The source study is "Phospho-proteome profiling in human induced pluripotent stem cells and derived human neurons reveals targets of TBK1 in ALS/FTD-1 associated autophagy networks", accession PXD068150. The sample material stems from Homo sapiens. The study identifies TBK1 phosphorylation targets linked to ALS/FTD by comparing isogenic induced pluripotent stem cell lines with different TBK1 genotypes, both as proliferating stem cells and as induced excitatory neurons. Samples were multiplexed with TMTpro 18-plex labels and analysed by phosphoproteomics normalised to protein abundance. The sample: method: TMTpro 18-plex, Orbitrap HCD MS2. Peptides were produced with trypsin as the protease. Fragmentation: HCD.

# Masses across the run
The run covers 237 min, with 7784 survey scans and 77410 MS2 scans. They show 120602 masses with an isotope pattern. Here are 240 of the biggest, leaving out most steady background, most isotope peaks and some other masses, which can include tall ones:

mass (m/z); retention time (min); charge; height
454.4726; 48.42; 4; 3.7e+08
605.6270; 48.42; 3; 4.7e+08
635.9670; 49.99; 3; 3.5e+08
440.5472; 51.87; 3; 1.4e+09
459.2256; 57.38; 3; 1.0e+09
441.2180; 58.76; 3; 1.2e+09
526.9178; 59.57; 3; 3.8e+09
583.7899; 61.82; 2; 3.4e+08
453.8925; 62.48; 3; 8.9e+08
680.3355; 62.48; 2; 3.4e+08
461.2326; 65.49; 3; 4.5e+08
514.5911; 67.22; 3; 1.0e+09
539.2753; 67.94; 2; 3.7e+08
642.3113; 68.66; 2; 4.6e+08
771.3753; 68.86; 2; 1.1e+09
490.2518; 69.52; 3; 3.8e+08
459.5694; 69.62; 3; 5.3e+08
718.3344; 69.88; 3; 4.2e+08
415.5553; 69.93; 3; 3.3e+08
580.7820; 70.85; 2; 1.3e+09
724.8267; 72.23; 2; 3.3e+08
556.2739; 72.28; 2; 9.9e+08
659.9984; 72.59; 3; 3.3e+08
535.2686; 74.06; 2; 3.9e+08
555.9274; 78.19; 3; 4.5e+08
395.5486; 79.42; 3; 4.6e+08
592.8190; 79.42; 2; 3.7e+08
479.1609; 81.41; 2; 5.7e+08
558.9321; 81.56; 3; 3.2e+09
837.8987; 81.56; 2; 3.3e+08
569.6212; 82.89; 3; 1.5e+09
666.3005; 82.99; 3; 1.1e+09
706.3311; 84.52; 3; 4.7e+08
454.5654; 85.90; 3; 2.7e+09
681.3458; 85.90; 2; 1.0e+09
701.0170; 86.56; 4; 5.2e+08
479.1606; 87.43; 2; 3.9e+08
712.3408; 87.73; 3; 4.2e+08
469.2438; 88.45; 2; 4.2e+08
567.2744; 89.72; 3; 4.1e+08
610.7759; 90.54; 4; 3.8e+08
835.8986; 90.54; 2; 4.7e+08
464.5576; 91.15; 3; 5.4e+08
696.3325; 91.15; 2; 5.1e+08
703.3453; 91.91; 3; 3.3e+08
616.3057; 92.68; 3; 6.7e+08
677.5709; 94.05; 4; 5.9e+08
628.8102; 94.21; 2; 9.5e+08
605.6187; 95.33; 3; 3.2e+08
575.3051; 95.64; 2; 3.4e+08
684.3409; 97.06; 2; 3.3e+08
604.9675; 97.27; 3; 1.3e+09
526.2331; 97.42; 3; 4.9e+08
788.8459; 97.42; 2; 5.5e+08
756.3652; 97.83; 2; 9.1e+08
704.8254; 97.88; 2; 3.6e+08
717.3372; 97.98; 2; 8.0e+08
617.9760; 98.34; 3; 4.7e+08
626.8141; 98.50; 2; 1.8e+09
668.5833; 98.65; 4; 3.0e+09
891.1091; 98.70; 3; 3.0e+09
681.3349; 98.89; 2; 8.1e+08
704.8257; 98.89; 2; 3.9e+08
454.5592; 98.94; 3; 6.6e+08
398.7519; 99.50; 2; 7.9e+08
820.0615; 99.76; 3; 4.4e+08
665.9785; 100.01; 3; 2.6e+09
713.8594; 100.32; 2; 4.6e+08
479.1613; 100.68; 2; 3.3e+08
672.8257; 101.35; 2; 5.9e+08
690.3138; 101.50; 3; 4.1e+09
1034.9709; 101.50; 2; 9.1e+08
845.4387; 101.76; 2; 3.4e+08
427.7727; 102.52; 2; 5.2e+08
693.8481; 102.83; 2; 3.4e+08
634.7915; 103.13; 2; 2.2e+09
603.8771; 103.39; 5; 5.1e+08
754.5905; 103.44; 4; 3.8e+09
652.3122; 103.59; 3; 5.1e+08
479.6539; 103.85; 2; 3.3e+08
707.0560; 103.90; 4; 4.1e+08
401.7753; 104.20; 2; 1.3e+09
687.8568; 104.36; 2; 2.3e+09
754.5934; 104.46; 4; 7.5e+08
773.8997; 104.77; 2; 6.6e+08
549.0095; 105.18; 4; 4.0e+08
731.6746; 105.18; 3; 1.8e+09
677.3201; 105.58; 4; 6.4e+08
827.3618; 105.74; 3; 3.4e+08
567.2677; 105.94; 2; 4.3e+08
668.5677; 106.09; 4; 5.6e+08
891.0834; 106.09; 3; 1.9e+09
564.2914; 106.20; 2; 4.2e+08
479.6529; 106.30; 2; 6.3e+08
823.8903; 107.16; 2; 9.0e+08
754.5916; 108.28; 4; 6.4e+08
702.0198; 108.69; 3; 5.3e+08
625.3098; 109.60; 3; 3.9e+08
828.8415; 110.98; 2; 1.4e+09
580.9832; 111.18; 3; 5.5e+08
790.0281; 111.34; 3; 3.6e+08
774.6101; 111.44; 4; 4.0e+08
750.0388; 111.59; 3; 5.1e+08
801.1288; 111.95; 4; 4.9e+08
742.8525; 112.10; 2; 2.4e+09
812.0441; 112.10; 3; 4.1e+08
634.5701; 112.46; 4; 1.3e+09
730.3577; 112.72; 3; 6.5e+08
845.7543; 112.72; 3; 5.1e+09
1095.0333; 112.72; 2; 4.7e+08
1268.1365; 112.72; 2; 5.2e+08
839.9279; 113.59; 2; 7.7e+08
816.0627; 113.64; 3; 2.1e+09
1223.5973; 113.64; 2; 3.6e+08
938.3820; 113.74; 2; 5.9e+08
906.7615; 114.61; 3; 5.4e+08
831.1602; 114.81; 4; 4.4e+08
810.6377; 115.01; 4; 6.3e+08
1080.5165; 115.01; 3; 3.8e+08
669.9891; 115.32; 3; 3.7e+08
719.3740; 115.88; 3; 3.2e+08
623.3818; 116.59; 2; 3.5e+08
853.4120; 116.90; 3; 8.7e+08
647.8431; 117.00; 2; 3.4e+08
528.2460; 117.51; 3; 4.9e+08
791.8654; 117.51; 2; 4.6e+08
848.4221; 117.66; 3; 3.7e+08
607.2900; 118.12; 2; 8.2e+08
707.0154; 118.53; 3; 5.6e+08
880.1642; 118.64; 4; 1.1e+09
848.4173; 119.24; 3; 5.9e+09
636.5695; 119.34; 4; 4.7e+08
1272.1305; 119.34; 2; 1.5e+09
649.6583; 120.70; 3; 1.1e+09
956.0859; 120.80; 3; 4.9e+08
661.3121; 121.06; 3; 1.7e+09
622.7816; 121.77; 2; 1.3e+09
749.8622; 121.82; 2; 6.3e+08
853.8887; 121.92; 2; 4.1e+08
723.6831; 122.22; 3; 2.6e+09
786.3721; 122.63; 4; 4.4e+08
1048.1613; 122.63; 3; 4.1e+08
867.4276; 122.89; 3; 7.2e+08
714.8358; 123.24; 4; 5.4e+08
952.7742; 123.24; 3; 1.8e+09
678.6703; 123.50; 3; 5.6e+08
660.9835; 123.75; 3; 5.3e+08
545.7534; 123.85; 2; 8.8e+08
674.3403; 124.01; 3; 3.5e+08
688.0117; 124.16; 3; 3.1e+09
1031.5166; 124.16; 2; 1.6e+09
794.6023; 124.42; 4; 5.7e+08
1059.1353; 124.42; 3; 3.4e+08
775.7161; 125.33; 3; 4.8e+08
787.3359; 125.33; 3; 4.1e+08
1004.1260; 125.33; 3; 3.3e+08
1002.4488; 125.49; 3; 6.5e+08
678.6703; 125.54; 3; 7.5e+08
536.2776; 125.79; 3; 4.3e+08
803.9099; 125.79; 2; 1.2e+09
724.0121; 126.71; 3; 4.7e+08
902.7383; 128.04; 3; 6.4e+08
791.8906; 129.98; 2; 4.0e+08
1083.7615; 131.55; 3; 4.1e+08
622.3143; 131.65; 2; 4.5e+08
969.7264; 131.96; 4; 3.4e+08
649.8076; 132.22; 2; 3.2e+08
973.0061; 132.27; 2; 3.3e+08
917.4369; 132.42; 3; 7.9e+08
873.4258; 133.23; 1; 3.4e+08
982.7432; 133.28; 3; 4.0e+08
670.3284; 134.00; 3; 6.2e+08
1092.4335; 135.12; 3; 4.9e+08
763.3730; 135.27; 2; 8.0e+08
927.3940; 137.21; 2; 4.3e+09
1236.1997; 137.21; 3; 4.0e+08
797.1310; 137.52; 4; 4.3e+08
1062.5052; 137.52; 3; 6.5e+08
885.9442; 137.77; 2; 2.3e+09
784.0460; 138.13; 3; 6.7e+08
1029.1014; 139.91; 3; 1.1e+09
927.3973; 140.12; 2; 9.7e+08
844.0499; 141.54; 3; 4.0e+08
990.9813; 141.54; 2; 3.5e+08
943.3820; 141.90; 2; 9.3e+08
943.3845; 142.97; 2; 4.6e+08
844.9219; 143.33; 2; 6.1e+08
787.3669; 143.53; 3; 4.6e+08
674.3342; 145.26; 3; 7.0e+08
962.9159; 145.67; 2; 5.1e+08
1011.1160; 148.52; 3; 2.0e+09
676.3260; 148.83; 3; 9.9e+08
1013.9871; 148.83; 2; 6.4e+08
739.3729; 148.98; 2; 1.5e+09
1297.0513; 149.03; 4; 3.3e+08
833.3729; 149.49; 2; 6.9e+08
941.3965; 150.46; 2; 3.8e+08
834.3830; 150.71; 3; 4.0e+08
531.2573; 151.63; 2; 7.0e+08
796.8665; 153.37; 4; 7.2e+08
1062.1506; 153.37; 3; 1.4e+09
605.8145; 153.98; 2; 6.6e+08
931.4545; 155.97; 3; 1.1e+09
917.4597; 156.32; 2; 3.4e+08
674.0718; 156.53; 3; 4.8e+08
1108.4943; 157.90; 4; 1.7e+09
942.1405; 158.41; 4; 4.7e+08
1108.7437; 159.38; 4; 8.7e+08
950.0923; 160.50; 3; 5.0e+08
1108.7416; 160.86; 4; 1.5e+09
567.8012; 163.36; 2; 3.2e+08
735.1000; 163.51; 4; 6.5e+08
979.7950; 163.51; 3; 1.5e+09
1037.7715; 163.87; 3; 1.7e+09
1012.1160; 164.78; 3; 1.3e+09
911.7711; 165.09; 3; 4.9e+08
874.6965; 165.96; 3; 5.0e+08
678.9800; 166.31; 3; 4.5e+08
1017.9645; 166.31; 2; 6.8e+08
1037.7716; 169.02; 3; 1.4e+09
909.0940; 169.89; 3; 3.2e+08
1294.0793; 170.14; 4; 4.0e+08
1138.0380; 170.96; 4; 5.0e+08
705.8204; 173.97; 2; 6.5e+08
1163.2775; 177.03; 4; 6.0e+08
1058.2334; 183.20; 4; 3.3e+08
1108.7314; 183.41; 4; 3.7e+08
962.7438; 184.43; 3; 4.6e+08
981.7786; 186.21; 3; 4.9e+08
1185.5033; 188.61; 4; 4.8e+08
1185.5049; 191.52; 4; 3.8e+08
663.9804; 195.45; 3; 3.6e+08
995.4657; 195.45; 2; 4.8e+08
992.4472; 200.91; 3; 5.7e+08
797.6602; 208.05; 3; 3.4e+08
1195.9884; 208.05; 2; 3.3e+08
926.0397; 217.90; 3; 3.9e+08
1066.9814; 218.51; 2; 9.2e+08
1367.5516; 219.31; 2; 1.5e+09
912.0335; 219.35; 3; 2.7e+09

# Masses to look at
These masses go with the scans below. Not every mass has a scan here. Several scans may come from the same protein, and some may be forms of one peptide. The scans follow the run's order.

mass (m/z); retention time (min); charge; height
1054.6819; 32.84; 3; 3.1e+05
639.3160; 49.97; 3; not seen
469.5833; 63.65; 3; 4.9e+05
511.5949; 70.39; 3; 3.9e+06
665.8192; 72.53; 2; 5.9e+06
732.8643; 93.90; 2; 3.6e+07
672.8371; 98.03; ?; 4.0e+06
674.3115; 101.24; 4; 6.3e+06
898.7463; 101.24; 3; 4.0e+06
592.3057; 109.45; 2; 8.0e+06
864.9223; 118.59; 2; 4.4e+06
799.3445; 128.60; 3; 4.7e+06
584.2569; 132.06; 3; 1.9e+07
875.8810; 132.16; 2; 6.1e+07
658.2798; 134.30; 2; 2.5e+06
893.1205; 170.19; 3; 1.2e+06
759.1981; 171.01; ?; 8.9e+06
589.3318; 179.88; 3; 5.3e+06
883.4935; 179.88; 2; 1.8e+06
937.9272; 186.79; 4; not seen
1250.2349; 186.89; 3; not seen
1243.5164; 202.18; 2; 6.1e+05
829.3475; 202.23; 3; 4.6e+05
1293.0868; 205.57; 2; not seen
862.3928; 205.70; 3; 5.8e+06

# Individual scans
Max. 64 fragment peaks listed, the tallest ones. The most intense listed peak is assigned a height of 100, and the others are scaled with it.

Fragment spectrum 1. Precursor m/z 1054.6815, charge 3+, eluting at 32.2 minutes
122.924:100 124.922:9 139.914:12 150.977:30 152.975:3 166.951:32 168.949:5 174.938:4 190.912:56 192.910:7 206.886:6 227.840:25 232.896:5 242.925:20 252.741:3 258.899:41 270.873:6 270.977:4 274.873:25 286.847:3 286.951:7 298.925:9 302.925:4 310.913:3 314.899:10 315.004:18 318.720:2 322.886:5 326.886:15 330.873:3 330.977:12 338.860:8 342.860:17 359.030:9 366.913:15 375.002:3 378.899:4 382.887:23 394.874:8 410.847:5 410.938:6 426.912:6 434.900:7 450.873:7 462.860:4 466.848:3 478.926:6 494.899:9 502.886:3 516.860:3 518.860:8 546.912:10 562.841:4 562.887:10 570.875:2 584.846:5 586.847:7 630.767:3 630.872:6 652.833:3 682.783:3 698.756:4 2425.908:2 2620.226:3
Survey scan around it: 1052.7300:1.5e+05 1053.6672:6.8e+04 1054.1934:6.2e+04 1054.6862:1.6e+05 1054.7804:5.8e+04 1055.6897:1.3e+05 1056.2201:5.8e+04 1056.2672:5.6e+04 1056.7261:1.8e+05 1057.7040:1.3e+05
Candidate: unassigned

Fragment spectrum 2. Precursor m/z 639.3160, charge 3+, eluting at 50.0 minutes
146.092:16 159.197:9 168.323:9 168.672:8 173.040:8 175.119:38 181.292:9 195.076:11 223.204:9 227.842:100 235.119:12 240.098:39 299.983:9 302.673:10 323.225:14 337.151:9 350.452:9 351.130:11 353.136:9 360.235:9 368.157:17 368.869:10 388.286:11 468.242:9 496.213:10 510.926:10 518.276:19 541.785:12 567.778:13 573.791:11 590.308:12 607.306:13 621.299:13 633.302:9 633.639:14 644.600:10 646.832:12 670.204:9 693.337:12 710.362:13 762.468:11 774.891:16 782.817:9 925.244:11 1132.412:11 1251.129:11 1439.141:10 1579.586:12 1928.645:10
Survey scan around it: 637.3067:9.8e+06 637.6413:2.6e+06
Candidate: no confident match

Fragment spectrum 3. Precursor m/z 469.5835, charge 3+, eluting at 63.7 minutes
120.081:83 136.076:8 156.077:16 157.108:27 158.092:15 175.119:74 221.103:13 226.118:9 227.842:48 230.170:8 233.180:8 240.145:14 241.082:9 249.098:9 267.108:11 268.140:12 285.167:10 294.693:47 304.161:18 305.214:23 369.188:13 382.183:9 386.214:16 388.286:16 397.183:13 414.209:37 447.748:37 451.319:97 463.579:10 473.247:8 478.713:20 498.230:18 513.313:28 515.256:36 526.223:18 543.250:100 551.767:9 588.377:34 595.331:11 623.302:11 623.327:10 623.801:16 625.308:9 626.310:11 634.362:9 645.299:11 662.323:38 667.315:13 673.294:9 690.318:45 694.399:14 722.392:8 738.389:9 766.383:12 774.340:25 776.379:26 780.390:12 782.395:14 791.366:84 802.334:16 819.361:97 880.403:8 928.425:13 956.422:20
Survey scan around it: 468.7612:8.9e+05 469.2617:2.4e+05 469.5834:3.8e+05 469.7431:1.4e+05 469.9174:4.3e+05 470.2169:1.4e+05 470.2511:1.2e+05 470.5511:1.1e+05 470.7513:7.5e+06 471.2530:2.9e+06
Candidate: RQEEFEHK[+304.2071]
Conf.: 99%
Source protein: Guanine nucleotide-binding protein-like 3-like protein (GNL3L, Q9NVN8)
Assignments: 451.319 = y_1+ +K[+304.2071] | 588.377 = y_2+ +H | 294.693 = y_2++ | 285.167 = b_2+ +RQ | 414.209 = b_3+ +E | 543.250 = b_4+ +E | 690.318 = b_5+ +F | 819.361 = b_6+ +E | 956.422 = b_7+ +H | 478.713 = b_7++ | 268.140 = b_2-NH3+ | 397.183 = b_3-NH3+ | 526.223 = b_4-NH3+ | 673.294 = b_5-NH3+ | 802.334 = b_6-NH3+ | 386.214 = a_3+ | 515.256 = a_4+ | 662.323 = a_5+ | 791.366 = a_6+ | 928.425 = a_7+ | 463.579 = p-H2O+++ | 249.098 = EH-H2O internal | 267.108 = EH internal | 120.081 = F immonium | 305.214 = tag ion

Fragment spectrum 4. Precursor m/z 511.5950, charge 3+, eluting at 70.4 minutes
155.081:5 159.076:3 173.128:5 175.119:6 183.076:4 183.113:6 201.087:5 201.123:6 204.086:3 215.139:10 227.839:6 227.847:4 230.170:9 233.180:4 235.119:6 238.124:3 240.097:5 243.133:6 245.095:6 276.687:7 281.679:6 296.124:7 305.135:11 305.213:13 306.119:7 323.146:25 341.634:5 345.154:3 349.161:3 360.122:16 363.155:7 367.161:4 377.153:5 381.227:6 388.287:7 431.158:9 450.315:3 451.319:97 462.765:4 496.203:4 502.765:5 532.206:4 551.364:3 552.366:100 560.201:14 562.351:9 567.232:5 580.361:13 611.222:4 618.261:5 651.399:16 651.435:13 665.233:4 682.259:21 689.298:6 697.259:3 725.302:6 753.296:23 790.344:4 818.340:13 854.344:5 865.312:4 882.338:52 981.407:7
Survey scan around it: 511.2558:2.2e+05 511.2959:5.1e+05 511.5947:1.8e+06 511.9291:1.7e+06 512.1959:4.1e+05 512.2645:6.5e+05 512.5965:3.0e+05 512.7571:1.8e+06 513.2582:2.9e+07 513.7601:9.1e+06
Candidate: ANHPM[+15.9949]DAEVTK[+304.2071]
Conf.: 98%
Source protein: AP-2 complex subunit alpha-1 (AP2A1, O95782)
Assignments: 451.319 = y_1+ +K[+304.2071] | 552.366 = y_2+ +T | 276.687 = y_2++ | 651.435 = y_3+ +V | 323.146 = b_3+ +ANH | 567.232 = b_5+ +PM[+15.9949] | 682.259 = b_6+ +D | 341.634 = b_6++ | 753.296 = b_7+ +A | 377.153 = b_7++ | 882.338 = b_8+ +E | 981.407 = b_9+ +V | 305.135 = b_3-H2O+ | 306.119 = b_3-NH3+ | 618.261 = b_6-CH4SO+ | 665.233 = b_6-NH3+ | 689.298 = b_7-CH4SO+ | 818.340 = b_8-CH4SO+ | 865.312 = b_8-NH3+ | 725.302 = a_7+ | 854.344 = a_8+ | 173.128 = VT-CO internal | 183.076 = AE-H2O internal | 183.113 = VT-H2O internal | 201.087 = AE internal | 201.123 = VT internal | 235.119 = HP internal | 245.095 = PM[+15.9949] internal | 349.161 = NHP internal | 360.122 = PM[+15.9949]D internal | 431.158 = PM[+15.9949]DA internal | 560.201 = PM[+15.9949]DAE internal | 305.213 = tag ion

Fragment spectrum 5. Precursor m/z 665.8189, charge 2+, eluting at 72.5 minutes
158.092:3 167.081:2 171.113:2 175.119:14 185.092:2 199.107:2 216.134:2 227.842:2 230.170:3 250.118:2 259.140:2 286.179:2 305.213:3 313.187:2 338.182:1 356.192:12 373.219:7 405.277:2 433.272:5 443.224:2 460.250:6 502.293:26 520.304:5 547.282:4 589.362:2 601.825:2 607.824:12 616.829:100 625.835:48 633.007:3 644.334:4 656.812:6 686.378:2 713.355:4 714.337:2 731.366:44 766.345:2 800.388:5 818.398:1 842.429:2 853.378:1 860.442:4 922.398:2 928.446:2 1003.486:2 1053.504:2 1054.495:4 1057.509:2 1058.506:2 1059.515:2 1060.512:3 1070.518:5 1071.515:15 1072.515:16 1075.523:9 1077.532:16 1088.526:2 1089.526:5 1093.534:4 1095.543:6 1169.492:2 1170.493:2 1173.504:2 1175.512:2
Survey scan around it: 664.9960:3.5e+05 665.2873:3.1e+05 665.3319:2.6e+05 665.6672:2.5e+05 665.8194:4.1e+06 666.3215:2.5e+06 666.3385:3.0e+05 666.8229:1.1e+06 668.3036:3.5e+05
Candidate: [+304.2071]-QS[+79.9663]PSSSPTR
Conf.: 99%
Source protein: Choline-phosphate cytidylyltransferase A (PCYT1A, P49585)
Assignments: 175.119 = y_1+ +R | 373.219 = y_3+ +PT | 460.250 = y_4+ +S | 547.282 = y_5+ +S | 731.366 = y_7+ +PS | 433.272 = b_1+ +[+304.2071]-Q | 158.092 = y_1-NH3+ | 259.140 = y_2-NH3+ | 356.192 = y_3-NH3+ | 443.224 = y_4-NH3+ | 713.355 = y_7-H2O+ | 714.337 = y_7-NH3+ | 800.388 = y_8-H3PO4+ | 502.293 = b_2-H3PO4+ | 686.378 = b_4-H3PO4+ | 766.345 = b_4-H2O+ | 853.378 = b_5-H2O+ | 860.442 = b_6-H3PO4+ | 405.277 = a_1+ | 616.829 = p-H3PO4++ | 656.812 = p-H2O++ | 167.081 = PS-H2O internal | 171.113 = PT-CO internal | 185.092 = PS internal | 199.107 = PT internal | 305.213 = tag ion

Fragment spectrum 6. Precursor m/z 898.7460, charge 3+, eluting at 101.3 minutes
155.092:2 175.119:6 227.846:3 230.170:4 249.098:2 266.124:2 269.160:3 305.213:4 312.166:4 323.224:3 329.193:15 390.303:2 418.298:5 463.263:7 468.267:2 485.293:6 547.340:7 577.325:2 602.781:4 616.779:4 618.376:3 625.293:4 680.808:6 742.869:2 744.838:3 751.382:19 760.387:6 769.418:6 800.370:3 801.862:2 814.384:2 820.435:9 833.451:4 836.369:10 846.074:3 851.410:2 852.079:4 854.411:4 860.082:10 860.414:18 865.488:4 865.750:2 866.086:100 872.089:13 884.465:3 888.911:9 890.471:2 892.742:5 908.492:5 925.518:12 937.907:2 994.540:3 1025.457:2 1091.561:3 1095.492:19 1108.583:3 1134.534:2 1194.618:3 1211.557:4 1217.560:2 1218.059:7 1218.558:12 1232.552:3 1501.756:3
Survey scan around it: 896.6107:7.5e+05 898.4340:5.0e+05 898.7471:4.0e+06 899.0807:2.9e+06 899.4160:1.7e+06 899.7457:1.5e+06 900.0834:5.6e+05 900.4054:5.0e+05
Candidate: [+304.2071]-LEASDC[+57.0215]DHQQNS[+79.9663]PTLERPGR
Conf.: 99%
Source protein: Nicotinamide/nicotinic acid mononucleotide adenylyltransferase 1 (NMNAT1, Q9HAN9)
Assignments: 175.119 = y_1+ +R | 329.193 = y_3+ +PG | 485.293 = y_4+ +R | 925.518 = y_8+ | 463.263 = y_8++ | 800.370 = y_13++ | 937.907 = y_15++ +C[+57.0215]D | 418.298 = b_1+ +[+304.2071]-L | 547.340 = b_2+ +E | 618.376 = b_3+ +A | 820.435 = b_5+ +SD | 1095.492 = b_7+ +C[+57.0215]D | 1232.552 = b_8+ +H | 616.779 = b_8++ | 680.808 = b_9++ +Q | 744.838 = b_10++ +Q | 801.862 = b_11++ +N | 312.166 = y_3-NH3+ | 468.267 = y_4-NH3+ | 908.492 = y_8-NH3+ | 994.540 = y_9-H3PO4+ | 1108.583 = y_10-H3PO4+ | 1501.756 = y_13-H3PO4+ | 751.382 = y_13-H3PO4++ | 888.911 = y_15-H3PO4++ | 1025.457 = y_18-H3PO4++ | 836.369 = b_12-H3PO4++ | 1134.534 = b_17-H3PO4++ | 390.303 = a_1+ | 866.086 = p-H3PO4+++ | 892.742 = p-H2O+++ | 266.124 = HQ internal | 305.213 = tag ion

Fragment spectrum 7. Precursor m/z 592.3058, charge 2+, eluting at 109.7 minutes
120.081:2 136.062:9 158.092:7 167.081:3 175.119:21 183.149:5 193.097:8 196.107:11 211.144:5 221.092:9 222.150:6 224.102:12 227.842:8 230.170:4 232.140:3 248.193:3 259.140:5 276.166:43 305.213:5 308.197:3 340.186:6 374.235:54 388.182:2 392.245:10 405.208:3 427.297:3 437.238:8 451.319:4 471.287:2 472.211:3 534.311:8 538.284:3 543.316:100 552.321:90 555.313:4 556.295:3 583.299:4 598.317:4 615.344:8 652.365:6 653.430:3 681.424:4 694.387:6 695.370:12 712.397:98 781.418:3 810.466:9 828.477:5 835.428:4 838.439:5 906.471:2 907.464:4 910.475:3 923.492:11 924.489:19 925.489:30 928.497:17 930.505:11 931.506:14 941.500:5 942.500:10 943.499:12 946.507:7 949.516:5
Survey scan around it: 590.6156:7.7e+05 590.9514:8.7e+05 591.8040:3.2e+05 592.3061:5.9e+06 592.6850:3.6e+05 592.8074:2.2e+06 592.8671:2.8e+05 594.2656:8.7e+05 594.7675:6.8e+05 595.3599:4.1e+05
Candidate: [+304.2071]-S[+79.9663]PPLETR
Conf.: 99%
Source protein: Transcription regulator protein BACH2 (BACH2, Q9BYV9)
Assignments: 175.119 = y_1+ +R | 276.166 = y_2+ +T | 405.208 = y_3+ +E | 615.344 = y_5+ +PL | 712.397 = y_6+ +P | 472.211 = b_1+ +[+304.2071]-S[+79.9663] | 158.092 = y_1-NH3+ | 259.140 = y_2-NH3+ | 388.182 = y_3-NH3+ | 598.317 = y_5-NH3+ | 694.387 = y_6-H2O+ | 695.370 = y_6-NH3+ | 471.287 = b_2-H3PO4+ | 681.424 = b_4-H3PO4+ | 810.466 = b_5-H3PO4+ | 543.316 = p-H3PO4++ | 583.299 = p-H2O++ | 183.149 = PL-CO internal | 211.144 = PL internal | 308.197 = PPL internal | 340.186 = PLE internal | 437.238 = PPLE internal | 538.284 = PPLET internal | 305.213 = tag ion

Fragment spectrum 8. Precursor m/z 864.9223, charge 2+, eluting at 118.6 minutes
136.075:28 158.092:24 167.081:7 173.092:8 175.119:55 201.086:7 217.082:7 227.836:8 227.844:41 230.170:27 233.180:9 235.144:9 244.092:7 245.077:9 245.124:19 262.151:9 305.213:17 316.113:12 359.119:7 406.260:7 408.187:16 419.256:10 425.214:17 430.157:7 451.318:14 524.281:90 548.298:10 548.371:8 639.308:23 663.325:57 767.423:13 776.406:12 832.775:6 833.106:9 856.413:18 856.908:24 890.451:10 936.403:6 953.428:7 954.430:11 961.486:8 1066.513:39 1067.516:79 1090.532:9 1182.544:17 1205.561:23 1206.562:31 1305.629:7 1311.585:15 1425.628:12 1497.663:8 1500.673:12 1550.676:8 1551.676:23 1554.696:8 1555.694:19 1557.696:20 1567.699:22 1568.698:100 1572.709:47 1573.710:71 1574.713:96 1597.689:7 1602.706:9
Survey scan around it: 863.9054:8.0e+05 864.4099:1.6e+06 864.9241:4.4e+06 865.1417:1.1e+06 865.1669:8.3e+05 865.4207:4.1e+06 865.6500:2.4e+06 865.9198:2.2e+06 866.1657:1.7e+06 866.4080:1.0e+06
Candidate: [+304.2071]-NEDLNAEDVYSR
Conf.: 99%
Source protein: Lanosterol 14-alpha demethylase (CYP51A1, Q16850)
Assignments: 175.119 = y_1+ +R | 262.151 = y_2+ +S | 425.214 = y_3+ +Y | 524.281 = y_4+ +V | 639.308 = y_5+ +D | 953.428 = y_8+ +NAE | 1066.513 = y_9+ +L | 419.256 = b_1+ +[+304.2071]-N | 548.298 = b_2+ +E | 663.325 = b_3+ +D | 776.406 = b_4+ +L | 890.451 = b_5+ +N | 961.486 = b_6+ +A | 1090.532 = b_7+ +E | 1205.561 = b_8+ +D | 158.092 = y_1-NH3+ | 245.124 = y_2-NH3+ | 408.187 = y_3-NH3+ | 936.403 = y_8-NH3+ | 856.413 = p-NH3++ | 316.113 = AED internal | 430.157 = NAED internal | 136.075 = Y immonium | 305.213 = tag ion | 856.908 = p-NH3++ M+1 | 1206.562 = b_8+ M+1

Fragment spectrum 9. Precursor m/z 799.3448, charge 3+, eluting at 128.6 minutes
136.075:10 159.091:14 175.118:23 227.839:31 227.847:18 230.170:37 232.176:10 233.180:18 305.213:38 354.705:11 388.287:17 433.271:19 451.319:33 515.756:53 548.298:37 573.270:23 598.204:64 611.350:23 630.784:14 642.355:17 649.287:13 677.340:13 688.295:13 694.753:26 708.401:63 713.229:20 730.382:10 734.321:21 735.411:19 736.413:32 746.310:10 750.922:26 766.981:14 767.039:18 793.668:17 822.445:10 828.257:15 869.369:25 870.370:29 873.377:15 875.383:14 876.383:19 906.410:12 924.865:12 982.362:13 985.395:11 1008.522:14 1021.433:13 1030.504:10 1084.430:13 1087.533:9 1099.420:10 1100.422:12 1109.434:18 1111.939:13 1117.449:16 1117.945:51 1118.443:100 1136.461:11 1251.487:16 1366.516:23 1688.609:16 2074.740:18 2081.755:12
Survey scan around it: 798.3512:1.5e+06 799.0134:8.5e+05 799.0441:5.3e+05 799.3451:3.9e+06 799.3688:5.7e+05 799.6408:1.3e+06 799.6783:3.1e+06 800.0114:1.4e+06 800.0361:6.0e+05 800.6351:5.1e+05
Candidate: unassigned

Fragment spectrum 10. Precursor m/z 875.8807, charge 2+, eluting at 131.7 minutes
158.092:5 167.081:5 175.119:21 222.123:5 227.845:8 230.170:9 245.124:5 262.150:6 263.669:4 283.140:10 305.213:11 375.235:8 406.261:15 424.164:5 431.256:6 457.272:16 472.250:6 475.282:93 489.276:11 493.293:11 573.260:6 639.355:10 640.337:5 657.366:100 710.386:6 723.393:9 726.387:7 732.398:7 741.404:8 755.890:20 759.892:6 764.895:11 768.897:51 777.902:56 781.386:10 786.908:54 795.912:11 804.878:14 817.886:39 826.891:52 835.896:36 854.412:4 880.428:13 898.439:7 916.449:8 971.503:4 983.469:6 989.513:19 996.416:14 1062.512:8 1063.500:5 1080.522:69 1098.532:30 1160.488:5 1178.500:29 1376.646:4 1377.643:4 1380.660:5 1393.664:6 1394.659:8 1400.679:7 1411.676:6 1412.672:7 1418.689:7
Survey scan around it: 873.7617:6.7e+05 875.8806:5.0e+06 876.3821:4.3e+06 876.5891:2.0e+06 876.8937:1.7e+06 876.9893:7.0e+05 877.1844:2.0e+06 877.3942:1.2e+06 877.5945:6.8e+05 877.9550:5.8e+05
Candidate: [+304.2071]-TS[+79.9663]PPC[+57.0215]S[+79.9663]PANLSR
Conf.: 99%
Source protein: Choline-phosphate cytidylyltransferase A (PCYT1A, P49585)
Assignments: 175.119 = y_1+ +R | 262.150 = y_2+ +S | 375.235 = y_3+ +L | 489.276 = y_4+ +N | 657.366 = y_6+ +PA | 1178.500 = y_10+ | 406.261 = b_1+ +[+304.2071]-T | 573.260 = b_2+ +S[+79.9663] | 158.092 = y_1-NH3+ | 245.124 = y_2-NH3+ | 472.250 = y_4-NH3+ | 639.355 = y_6-H2O+ | 640.337 = y_6-NH3+ | 726.387 = y_7-H3PO4+ | 983.469 = y_9-H3PO4+ | 1080.522 = y_10-H3PO4+ | 1160.488 = y_10-H2O+ | 475.282 = b_2-H3PO4+ | 996.416 = b_6-H3PO4+ | 826.891 = p-H3PO4++ | 283.140 = PAN internal | 305.213 = tag ion

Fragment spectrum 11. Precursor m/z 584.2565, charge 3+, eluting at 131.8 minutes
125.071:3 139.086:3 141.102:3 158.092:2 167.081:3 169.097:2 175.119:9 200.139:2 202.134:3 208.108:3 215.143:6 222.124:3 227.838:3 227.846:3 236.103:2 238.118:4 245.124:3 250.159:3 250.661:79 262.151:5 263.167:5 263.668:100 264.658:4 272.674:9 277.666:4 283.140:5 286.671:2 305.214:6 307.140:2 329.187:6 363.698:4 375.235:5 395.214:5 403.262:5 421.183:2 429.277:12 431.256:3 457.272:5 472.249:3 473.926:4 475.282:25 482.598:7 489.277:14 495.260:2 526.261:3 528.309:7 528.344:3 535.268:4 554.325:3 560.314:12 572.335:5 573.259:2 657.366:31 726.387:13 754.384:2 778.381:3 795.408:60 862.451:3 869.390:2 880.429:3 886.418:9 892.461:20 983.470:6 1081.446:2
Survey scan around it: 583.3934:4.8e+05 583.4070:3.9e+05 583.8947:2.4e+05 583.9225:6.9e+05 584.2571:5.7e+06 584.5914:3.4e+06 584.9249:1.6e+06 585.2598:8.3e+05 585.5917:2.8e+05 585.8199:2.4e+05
The same neutral mass as scan 10, at another charge and at about the same time. Recurring here: that scan's b_2+, y_1+, y_2+, y_3+, y_4+ and y_6+.
Candidate: [+304.2071]-TS[+79.9663]PPC[+57.0215]S[+79.9663]PANLSR
Conf.: 80%
Next best: [+304.2071]-T[+79.9663]SPPC[+57.0215]S[+79.9663]PANLSR, 15%
Same sequence; the site is what is uncertain.
Source protein: Choline-phosphate cytidylyltransferase A (PCYT1A, P49585)
Assignments (first sequence): 175.119 = y_1+ +R | 262.151 = y_2+ +S | 375.235 = y_3+ +L | 489.277 = y_4+ +N | 560.314 = y_5+ +A | 657.366 = y_6+ +P | 329.187 = y_6++ | 1081.446 = y_9+ +PC[+57.0215]S[+79.9663] | 573.259 = b_2+ +[+304.2071]-TS[+79.9663] | 158.092 = y_1-NH3+ | 245.124 = y_2-NH3+ | 472.249 = y_4-NH3+ | 726.387 = y_7-H3PO4+ | 363.698 = y_7-H3PO4++ | 886.418 = y_8-H3PO4+ | 983.470 = y_9-H3PO4+ | 475.282 = b_2-H3PO4+ | 572.335 = b_3-H3PO4+ | 283.140 = PAN internal | 305.214 = tag ion

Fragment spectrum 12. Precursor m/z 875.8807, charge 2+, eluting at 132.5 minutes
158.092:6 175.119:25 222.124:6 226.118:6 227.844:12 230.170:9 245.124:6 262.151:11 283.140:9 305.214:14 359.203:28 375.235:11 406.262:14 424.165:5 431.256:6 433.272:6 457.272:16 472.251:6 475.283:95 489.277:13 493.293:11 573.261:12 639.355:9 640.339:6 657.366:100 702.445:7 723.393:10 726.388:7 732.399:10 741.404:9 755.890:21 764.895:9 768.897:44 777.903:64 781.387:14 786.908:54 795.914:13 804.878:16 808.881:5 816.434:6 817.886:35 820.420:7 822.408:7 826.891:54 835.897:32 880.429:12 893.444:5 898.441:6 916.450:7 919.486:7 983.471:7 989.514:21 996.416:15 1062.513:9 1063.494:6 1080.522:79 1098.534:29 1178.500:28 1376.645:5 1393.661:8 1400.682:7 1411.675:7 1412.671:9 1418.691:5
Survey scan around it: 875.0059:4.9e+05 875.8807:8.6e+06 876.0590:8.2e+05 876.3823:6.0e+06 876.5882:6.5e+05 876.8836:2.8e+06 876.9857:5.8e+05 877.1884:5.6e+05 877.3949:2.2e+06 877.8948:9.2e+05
The same precursor as scan 10. The peaks in common include that scan's b_1+, b_2+, y_1+, y_2+, y_3+, y_4+, y_6+ and y_10+.
Candidate: [+304.2071]-TS[+79.9663]PPC[+57.0215]S[+79.9663]PANLSR
Conf.: 99%
Source protein: Choline-phosphate cytidylyltransferase A (PCYT1A, P49585)
Assignments: 175.119 = y_1+ +R | 262.151 = y_2+ +S | 375.235 = y_3+ +L | 489.277 = y_4+ +N | 657.366 = y_6+ +PA | 1178.500 = y_10+ | 406.262 = b_1+ +[+304.2071]-T | 573.261 = b_2+ +S[+79.9663] | 158.092 = y_1-NH3+ | 245.124 = y_2-NH3+ | 472.251 = y_4-NH3+ | 639.355 = y_6-H2O+ | 640.339 = y_6-NH3+ | 726.388 = y_7-H3PO4+ | 983.471 = y_9-H3PO4+ | 1080.522 = y_10-H3PO4+ | 475.283 = b_2-H3PO4+ | 996.416 = b_6-H3PO4+ | 826.891 = p-H3PO4++ | 283.140 = PAN internal | 305.214 = tag ion

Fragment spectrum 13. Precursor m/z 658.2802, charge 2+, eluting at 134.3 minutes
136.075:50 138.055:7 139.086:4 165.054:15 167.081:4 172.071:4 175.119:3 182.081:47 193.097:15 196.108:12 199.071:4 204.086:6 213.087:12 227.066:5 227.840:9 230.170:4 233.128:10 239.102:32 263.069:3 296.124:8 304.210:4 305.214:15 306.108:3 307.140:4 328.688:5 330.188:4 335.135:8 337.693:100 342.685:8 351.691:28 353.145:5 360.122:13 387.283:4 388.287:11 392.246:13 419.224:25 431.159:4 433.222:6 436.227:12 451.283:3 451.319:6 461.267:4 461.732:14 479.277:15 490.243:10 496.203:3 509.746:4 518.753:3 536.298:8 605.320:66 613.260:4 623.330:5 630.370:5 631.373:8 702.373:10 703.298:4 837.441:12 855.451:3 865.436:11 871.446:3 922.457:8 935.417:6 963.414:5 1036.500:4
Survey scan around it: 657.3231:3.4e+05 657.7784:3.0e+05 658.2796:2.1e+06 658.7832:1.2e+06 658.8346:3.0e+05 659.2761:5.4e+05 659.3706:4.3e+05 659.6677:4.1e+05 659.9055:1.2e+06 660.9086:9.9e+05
Candidate: [+304.2071]-SSGS[+79.9663]SLAS[+79.9663]R
Conf.: 60%
Next best: [+304.2071]-SSGSS[+79.9663]LAS[+79.9663]R, 15%; [+304.2071]-SSGS[+79.9663]S[+79.9663]LASR, 10%
Same sequence; the site is what is uncertain.
Source protein: PHD finger protein 20-like protein 1 (PHF20L1, A8MW92)
Assignments (first sequence): 175.119 = y_1+ +R | 307.140 = y_5++ | 392.246 = b_1+ +[+304.2071]-S | 479.277 = b_2+ +S | 536.298 = b_3+ +G | 703.298 = b_4+ +S[+79.9663] | 461.267 = b_2-H2O+ | 605.320 = b_4-H3PO4+ | 451.283 = a_2+ | 305.214 = tag ion

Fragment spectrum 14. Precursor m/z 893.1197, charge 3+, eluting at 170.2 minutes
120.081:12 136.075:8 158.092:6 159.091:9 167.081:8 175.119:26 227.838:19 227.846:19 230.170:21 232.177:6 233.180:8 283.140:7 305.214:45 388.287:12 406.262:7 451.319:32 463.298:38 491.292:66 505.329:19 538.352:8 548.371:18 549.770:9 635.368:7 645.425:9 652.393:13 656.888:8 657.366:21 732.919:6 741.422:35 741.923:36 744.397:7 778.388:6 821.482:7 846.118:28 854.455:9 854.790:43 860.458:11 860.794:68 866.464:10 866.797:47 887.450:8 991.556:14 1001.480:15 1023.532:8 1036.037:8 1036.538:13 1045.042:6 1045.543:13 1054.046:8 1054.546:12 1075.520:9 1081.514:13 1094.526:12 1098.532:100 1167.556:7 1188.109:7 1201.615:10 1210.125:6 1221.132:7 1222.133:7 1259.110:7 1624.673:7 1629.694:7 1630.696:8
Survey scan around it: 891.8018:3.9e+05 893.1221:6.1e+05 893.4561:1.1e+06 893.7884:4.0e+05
Candidate: [+304.2071]-WPFSGK[+304.2071]TS[+79.9663]PPC[+57.0215]SPANLSR
Conf.: 75%
Next best: [+304.2071]-WPFS[+79.9663]GK[+304.2071]TSPPC[+57.0215]SPANLSR, 10%; another sequence or form, 15%
Same sequence; the site is what is uncertain.
Source protein: Choline-phosphate cytidylyltransferase A (PCYT1A, P49585)
Assignments (first sequence): 175.119 = y_1+ +R | 657.366 = y_6+ | 744.397 = y_7+ +S | 1001.480 = y_9+ +PC[+57.0215] | 1098.532 = y_10+ +P | 549.770 = y_10++ | 491.292 = b_1+ +[+304.2071]-W | 158.092 = y_1-NH3+ | 1081.514 = y_10-NH3+ | 1167.556 = y_11-H3PO4+ | 1045.042 = y_17-H3PO4++ | 741.422 = b_8-H3PO4++ | 463.298 = a_1+ | 860.458 = p-H3PO4+++ | 283.140 = PAN internal | 821.482 = PFSGK[+304.2071] internal | 120.081 = F immonium | 159.091 = W immonium | 305.214 = tag ion | 741.923 = b_8-H3PO4++ M+1 | 1045.543 = y_17-H3PO4++ M+1

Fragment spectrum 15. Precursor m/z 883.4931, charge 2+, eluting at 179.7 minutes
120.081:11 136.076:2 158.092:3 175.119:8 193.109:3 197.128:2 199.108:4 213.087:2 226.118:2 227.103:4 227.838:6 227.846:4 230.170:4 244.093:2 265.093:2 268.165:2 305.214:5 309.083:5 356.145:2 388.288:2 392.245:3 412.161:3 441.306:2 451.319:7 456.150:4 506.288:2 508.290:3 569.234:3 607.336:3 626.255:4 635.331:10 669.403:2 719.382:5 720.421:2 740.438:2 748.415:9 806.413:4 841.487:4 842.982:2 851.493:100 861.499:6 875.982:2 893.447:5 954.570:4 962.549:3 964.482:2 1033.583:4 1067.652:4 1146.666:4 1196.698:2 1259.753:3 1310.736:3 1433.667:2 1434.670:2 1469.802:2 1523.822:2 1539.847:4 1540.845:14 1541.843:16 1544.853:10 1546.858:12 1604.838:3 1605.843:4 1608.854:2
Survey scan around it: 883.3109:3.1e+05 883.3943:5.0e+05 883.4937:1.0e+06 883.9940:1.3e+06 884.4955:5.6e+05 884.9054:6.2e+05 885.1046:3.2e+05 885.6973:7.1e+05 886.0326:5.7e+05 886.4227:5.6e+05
Candidate: [+304.2071]-SNEILTAIIQGM[+15.9949]R
Conf.: 99%
Source protein: Importin subunit beta-1 (KPNB1, Q14974)
Assignments: 175.119 = y_1+ +R | 392.245 = b_1+ +[+304.2071]-S | 506.288 = b_2+ +N | 635.331 = b_3+ +E | 748.415 = b_4+ +I | 861.499 = b_5+ +L | 962.549 = b_6+ +T | 1033.583 = b_7+ +A | 1146.666 = b_8+ +I | 1259.753 = b_9+ +I | 158.092 = y_1-NH3+ | 669.403 = y_6-CH4SO+ | 740.438 = y_7-CH4SO+ | 841.487 = y_8-CH4SO+ | 954.570 = y_9-CH4SO+ | 1067.652 = y_10-CH4SO+ | 1196.698 = y_11-CH4SO+ | 1310.736 = y_12-CH4SO+ | 607.336 = a_3+ | 720.421 = a_4+ | 851.493 = p-CH4SO++ | 305.214 = tag ion

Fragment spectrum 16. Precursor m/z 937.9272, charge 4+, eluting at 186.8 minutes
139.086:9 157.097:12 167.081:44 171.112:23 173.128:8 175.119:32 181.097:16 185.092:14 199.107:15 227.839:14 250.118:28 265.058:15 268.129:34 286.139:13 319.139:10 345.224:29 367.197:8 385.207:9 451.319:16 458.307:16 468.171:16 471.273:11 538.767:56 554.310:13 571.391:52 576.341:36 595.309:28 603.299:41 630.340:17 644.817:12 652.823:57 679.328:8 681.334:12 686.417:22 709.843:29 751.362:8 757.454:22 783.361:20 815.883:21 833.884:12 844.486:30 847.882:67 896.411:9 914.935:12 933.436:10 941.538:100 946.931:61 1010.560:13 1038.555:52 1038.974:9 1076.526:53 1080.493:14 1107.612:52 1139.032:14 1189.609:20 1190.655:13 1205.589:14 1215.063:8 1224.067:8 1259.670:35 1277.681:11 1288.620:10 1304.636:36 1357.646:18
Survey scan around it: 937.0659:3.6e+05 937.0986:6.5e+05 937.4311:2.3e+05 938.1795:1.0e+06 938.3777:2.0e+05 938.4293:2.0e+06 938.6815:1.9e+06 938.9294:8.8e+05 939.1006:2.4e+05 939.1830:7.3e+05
Candidate: [+304.2071]-RDPSSNDINGGM[+15.9949]EPTPSTVST[+79.9663]PS[+79.9663]PSADLLGLR
Conf.: 80%
Next best: another sequence or form, 20%
Source protein: AP-2 complex subunit alpha-1 (AP2A1, O95782), if the peptide is right
Assignments: 175.119 = y_1+ +R | 345.224 = y_3+ +GL | 458.307 = y_4+ +L | 571.391 = y_5+ +L | 686.417 = y_6+ +D | 757.454 = y_7+ +A | 844.486 = y_8+ +S | 941.538 = y_9+ +P | 471.273 = y_9++ | 1205.589 = y_11+ +PS[+79.9663] | 603.299 = y_11++ | 576.341 = b_2+ +[+304.2071]-RD | 1076.526 = b_7+ | 538.767 = b_7++ | 1189.609 = b_8+ +I | 595.309 = b_8++ | 1010.560 = y_10-H3PO4+ | 1107.612 = y_11-H3PO4+ | 554.310 = y_11-H3PO4++ | 1288.620 = y_12-H3PO4+ | 644.817 = y_12-H3PO4++ | 1080.493 = b_18-NH3++ | 933.436 = p-H2O++++ | 157.097 = PS-CO internal | 167.081 = PS-H2O internal | 171.112 = LG internal | 181.097 = PT-H2O internal | 185.092 = PS internal | 199.107 = PT internal | 265.058 = PS[+79.9663] internal | 268.129 = TPS-H2O internal | 286.139 = TPS internal | 385.207 = PSTV internal

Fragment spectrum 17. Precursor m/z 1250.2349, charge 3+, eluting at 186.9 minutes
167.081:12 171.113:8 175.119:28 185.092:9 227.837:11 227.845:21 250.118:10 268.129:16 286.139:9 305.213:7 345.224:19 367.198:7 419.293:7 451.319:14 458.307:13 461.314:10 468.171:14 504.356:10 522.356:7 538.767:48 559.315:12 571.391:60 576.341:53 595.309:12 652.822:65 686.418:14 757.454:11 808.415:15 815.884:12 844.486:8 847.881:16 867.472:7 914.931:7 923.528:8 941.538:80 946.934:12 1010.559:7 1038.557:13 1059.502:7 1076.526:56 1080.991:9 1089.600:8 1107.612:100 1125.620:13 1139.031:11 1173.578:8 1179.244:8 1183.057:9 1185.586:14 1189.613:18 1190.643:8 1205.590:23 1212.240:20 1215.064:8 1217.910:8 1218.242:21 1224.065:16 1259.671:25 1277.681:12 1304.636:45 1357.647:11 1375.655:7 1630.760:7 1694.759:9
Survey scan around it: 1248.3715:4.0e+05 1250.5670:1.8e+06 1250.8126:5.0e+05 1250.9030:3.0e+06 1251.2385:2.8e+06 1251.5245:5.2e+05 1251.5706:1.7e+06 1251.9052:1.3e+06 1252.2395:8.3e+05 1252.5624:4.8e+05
Candidate: [+304.2071]-RDPSSNDINGGM[+15.9949]EPTPSTVST[+79.9663]PS[+79.9663]PSADLLGLR
Conf.: 70%
Next best: [+304.2071]-RDPSSNDINGGM[+15.9949]EPTPSTVS[+79.9663]TPS[+79.9663]PSADLLGLR, 10%; another sequence or form, 20%
Same sequence; the site is what is uncertain.
Source protein: AP-2 complex subunit alpha-1 (AP2A1, O95782), if the peptide is right
Assignments (first sequence): 175.119 = y_1+ +R | 345.224 = y_3+ +GL | 458.307 = y_4+ +L | 571.391 = y_5+ +L | 686.418 = y_6+ +D | 757.454 = y_7+ +A | 844.486 = y_8+ +S | 941.538 = y_9+ +P | 1205.590 = y_11+ +PS[+79.9663] | 461.314 = b_1+ +[+304.2071]-R | 576.341 = b_2+ +D | 1076.526 = b_7+ | 538.767 = b_7++ | 1189.613 = b_8+ +I | 595.309 = b_8++ | 923.528 = y_9-H2O+ | 1010.559 = y_10-H3PO4+ | 1107.612 = y_11-H3PO4+ | 1375.655 = y_13-H3PO4+ | 559.315 = b_2-NH3+ | 1059.502 = b_7-NH3+ | 167.081 = PS-H2O internal | 171.113 = LG internal | 185.092 = PS internal | 268.129 = TPS-H2O internal | 286.139 = TPS internal | 305.213 = tag ion

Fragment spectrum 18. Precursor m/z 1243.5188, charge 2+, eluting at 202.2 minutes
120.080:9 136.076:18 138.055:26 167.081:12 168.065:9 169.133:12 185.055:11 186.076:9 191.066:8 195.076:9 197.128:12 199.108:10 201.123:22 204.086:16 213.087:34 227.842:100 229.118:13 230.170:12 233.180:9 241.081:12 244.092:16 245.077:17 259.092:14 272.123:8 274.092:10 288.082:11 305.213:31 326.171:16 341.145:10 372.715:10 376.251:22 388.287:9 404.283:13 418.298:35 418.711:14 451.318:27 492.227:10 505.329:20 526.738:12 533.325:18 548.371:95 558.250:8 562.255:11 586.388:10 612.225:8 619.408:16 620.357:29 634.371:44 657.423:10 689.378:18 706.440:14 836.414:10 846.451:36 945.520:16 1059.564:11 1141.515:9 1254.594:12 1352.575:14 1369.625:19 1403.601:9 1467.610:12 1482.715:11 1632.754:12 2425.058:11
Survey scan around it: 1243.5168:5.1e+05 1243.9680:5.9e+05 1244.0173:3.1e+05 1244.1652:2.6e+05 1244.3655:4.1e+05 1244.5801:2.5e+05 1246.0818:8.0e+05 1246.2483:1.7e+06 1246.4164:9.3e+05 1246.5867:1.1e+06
Candidate: [+304.2071]-LSDS[+79.9663]M[+15.9949]M[+15.9949]SALDLSGNADDGVGD
Conf.: 95%
Source protein: Guanine nucleotide-binding protein-like 3-like protein (GNL3L, Q9NVN8)
Assignments: 191.066 = y_2+ +GD | 418.298 = b_1+ +[+304.2071]-L | 505.329 = b_2+ +S | 620.357 = b_3+ +D | 1352.575 = b_9+ | 1467.610 = b_10+ +D | 272.123 = y_3-H2O+ | 689.378 = b_4-H3PO4+ | 836.414 = b_5-H3PO4+ | 1141.515 = b_8-H3PO4+ | 1254.594 = b_9-H3PO4+ | 1369.625 = b_10-H3PO4+ | 1403.601 = b_10-CH4SO+ | 1482.715 = b_11-H3PO4+ | 305.213 = tag ion

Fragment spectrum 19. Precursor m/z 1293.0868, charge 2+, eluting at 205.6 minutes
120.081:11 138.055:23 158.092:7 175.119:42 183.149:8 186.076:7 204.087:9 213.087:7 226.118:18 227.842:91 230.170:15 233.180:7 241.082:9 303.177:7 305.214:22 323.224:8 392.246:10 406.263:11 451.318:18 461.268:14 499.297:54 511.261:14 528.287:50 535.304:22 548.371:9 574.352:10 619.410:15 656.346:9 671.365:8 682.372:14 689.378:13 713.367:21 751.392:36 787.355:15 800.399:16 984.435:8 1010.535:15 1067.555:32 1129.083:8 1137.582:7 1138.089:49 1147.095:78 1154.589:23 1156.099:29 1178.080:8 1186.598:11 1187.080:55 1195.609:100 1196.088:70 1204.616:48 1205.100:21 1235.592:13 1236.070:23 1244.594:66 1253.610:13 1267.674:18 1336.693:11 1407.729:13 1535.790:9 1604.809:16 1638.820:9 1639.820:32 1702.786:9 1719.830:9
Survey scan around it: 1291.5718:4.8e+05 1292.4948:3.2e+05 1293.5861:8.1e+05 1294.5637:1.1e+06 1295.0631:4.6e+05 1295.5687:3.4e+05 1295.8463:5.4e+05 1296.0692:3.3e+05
Candidate: [+304.2071]-TEFS[+79.9663]PAAFEQEQLGS[+79.9663]PQVR
Conf.: 90%
Source protein: Mastermind-like protein 1 (MAML1, Q92585)
Assignments: 175.119 = y_1+ +R | 499.297 = y_4+ +PQV | 406.263 = b_1+ +[+304.2071]-T | 535.304 = b_2+ +E | 682.372 = b_3+ +F | 158.092 = y_1-NH3+ | 1638.820 = y_15-H3PO4+ | 751.392 = b_4-H3PO4+ | 1137.582 = b_8-H3PO4+ | 120.081 = F immonium | 305.214 = tag ion

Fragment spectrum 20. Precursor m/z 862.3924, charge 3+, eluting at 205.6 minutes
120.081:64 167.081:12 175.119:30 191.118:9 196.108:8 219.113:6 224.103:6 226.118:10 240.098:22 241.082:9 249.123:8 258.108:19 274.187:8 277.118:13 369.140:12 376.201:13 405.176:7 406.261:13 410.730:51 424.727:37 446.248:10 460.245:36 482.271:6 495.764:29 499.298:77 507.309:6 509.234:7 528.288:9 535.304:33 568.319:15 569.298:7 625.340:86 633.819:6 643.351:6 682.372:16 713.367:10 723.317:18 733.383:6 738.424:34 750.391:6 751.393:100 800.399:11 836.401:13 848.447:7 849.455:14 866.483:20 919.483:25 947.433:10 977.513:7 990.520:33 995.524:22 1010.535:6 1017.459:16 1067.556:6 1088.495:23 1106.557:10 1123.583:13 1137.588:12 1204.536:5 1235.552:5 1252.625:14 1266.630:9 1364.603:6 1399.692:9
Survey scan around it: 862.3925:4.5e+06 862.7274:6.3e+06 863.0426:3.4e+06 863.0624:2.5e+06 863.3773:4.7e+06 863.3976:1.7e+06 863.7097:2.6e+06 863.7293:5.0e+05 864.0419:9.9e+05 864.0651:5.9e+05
Same neutral mass as scan 19, in a different charge state and at about the same time. The peaks in common include that scan's b_1+, b_2+, b_3+, y_1+ and y_4+.
Candidate: [+304.2071]-TEFS[+79.9663]PAAFEQEQLGS[+79.9663]PQVR
Conf.: 99%
Source protein: Mastermind-like protein 1 (MAML1, Q92585)
Assignments: 175.119 = y_1+ +R | 274.187 = y_2+ +V | 499.298 = y_4+ +PQ | 723.317 = y_6+ +GS[+79.9663] | 836.401 = y_7+ +L | 406.261 = b_1+ +[+304.2071]-T | 535.304 = b_2+ +E | 682.372 = b_3+ +F | 1017.459 = b_6+ +S[+79.9663]PA | 1088.495 = b_7+ +A | 1364.603 = b_9+ +FE | 482.271 = y_4-NH3+ | 568.319 = y_5-H3PO4+ | 625.340 = y_6-H3PO4+ | 738.424 = y_7-H3PO4+ | 866.483 = y_8-H3PO4+ | 947.433 = y_8-NH3+ | 995.524 = y_9-H3PO4+ | 1123.583 = y_10-H3PO4+ | 1204.536 = y_10-NH3+ | 1252.625 = y_11-H3PO4+ | 1399.692 = y_12-H3PO4+ | 751.393 = b_4-H3PO4+ | 848.447 = b_5-H3PO4+ | 919.483 = b_6-H3PO4+ | 990.520 = b_7-H3PO4+ | 1137.588 = b_8-H3PO4+ | 1266.630 = b_9-H3PO4+ | 507.309 = a_2+ | 191.118 = AF-CO internal | 219.113 = AF internal | 226.118 = PQ internal | 240.098 = EQ-H2O internal | 249.123 = EF-CO internal | 258.108 = EQ internal | 277.118 = EF internal | 405.176 = FEQ internal | 120.081 = F immonium

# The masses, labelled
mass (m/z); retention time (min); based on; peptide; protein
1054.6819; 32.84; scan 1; unassigned; -
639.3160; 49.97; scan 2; unassigned; -
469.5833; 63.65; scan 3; RQEEFEHK[+304.2071]; GNL3L
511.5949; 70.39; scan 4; ANHPM[+15.9949]DAEVTK[+304.2071]; AP2A1
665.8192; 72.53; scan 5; [+304.2071]-QS[+79.9663]PSSSPTR; PCYT1A
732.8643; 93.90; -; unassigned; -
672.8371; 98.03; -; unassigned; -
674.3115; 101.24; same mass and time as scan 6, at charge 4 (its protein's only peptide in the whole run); [+304.2071]-LEASDC[+57.0215]DHQQNS[+79.9663]PTLERPGR; NMNAT1 (rests on one peptide)
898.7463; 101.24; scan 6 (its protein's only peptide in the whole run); [+304.2071]-LEASDC[+57.0215]DHQQNS[+79.9663]PTLERPGR; NMNAT1 (rests on one peptide)
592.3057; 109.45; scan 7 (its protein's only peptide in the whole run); [+304.2071]-S[+79.9663]PPLETR; BACH2 (rests on one peptide)
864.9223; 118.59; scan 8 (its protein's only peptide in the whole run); [+304.2071]-NEDLNAEDVYSR; CYP51A1 (rests on one peptide)
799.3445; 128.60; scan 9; unassigned; -
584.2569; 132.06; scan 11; [+304.2071]-TS[+79.9663]PPC[+57.0215]S[+79.9663]PANLSR (site uncertain); PCYT1A
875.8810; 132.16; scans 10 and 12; [+304.2071]-TS[+79.9663]PPC[+57.0215]S[+79.9663]PANLSR; PCYT1A
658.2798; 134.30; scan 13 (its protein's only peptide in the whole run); [+304.2071]-SSGS[+79.9663]SLAS[+79.9663]R (site uncertain); PHF20L1 (rests on one peptide)
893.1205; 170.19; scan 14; [+304.2071]-WPFSGK[+304.2071]TS[+79.9663]PPC[+57.0215]SPANLSR (site uncertain); PCYT1A
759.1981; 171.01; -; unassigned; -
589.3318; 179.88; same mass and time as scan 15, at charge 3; [+304.2071]-SNEILTAIIQGM[+15.9949]R; KPNB1
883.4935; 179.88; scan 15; [+304.2071]-SNEILTAIIQGM[+15.9949]R; KPNB1
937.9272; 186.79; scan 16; [+304.2071]-RDPSSNDINGGM[+15.9949]EPTPSTVST[+79.9663]PS[+79.9663]PSADLLGLR (uncertain); AP2A1, if the peptide is right
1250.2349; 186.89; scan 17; [+304.2071]-RDPSSNDINGGM[+15.9949]EPTPSTVST[+79.9663]PS[+79.9663]PSADLLGLR (uncertain); AP2A1, if the peptide is right
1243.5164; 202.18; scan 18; [+304.2071]-LSDS[+79.9663]M[+15.9949]M[+15.9949]SALDLSGNADDGVGD; GNL3L
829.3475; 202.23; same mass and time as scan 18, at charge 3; [+304.2071]-LSDS[+79.9663]M[+15.9949]M[+15.9949]SALDLSGNADDGVGD; GNL3L
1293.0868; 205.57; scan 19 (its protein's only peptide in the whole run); [+304.2071]-TEFS[+79.9663]PAAFEQEQLGS[+79.9663]PQVR; MAML1 (rests on one peptide)
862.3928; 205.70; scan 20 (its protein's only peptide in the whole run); [+304.2071]-TEFS[+79.9663]PAAFEQEQLGS[+79.9663]PQVR; MAML1 (rests on one peptide)

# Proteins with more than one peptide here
- Scans 3 and 18: 2 peptides of Guanine nucleotide-binding protein-like 3-like protein (GNL3L, Q9NVN8). These scans cover residues 95-102 and 562-582 of its 582 residues.
- Scans 5, 10, 11, 12 and 14: 3 peptides of Choline-phosphate cytidylyltransferase A (PCYT1A, P49585). These scans cover residues 318-326 and 336-353 of its 367 residues.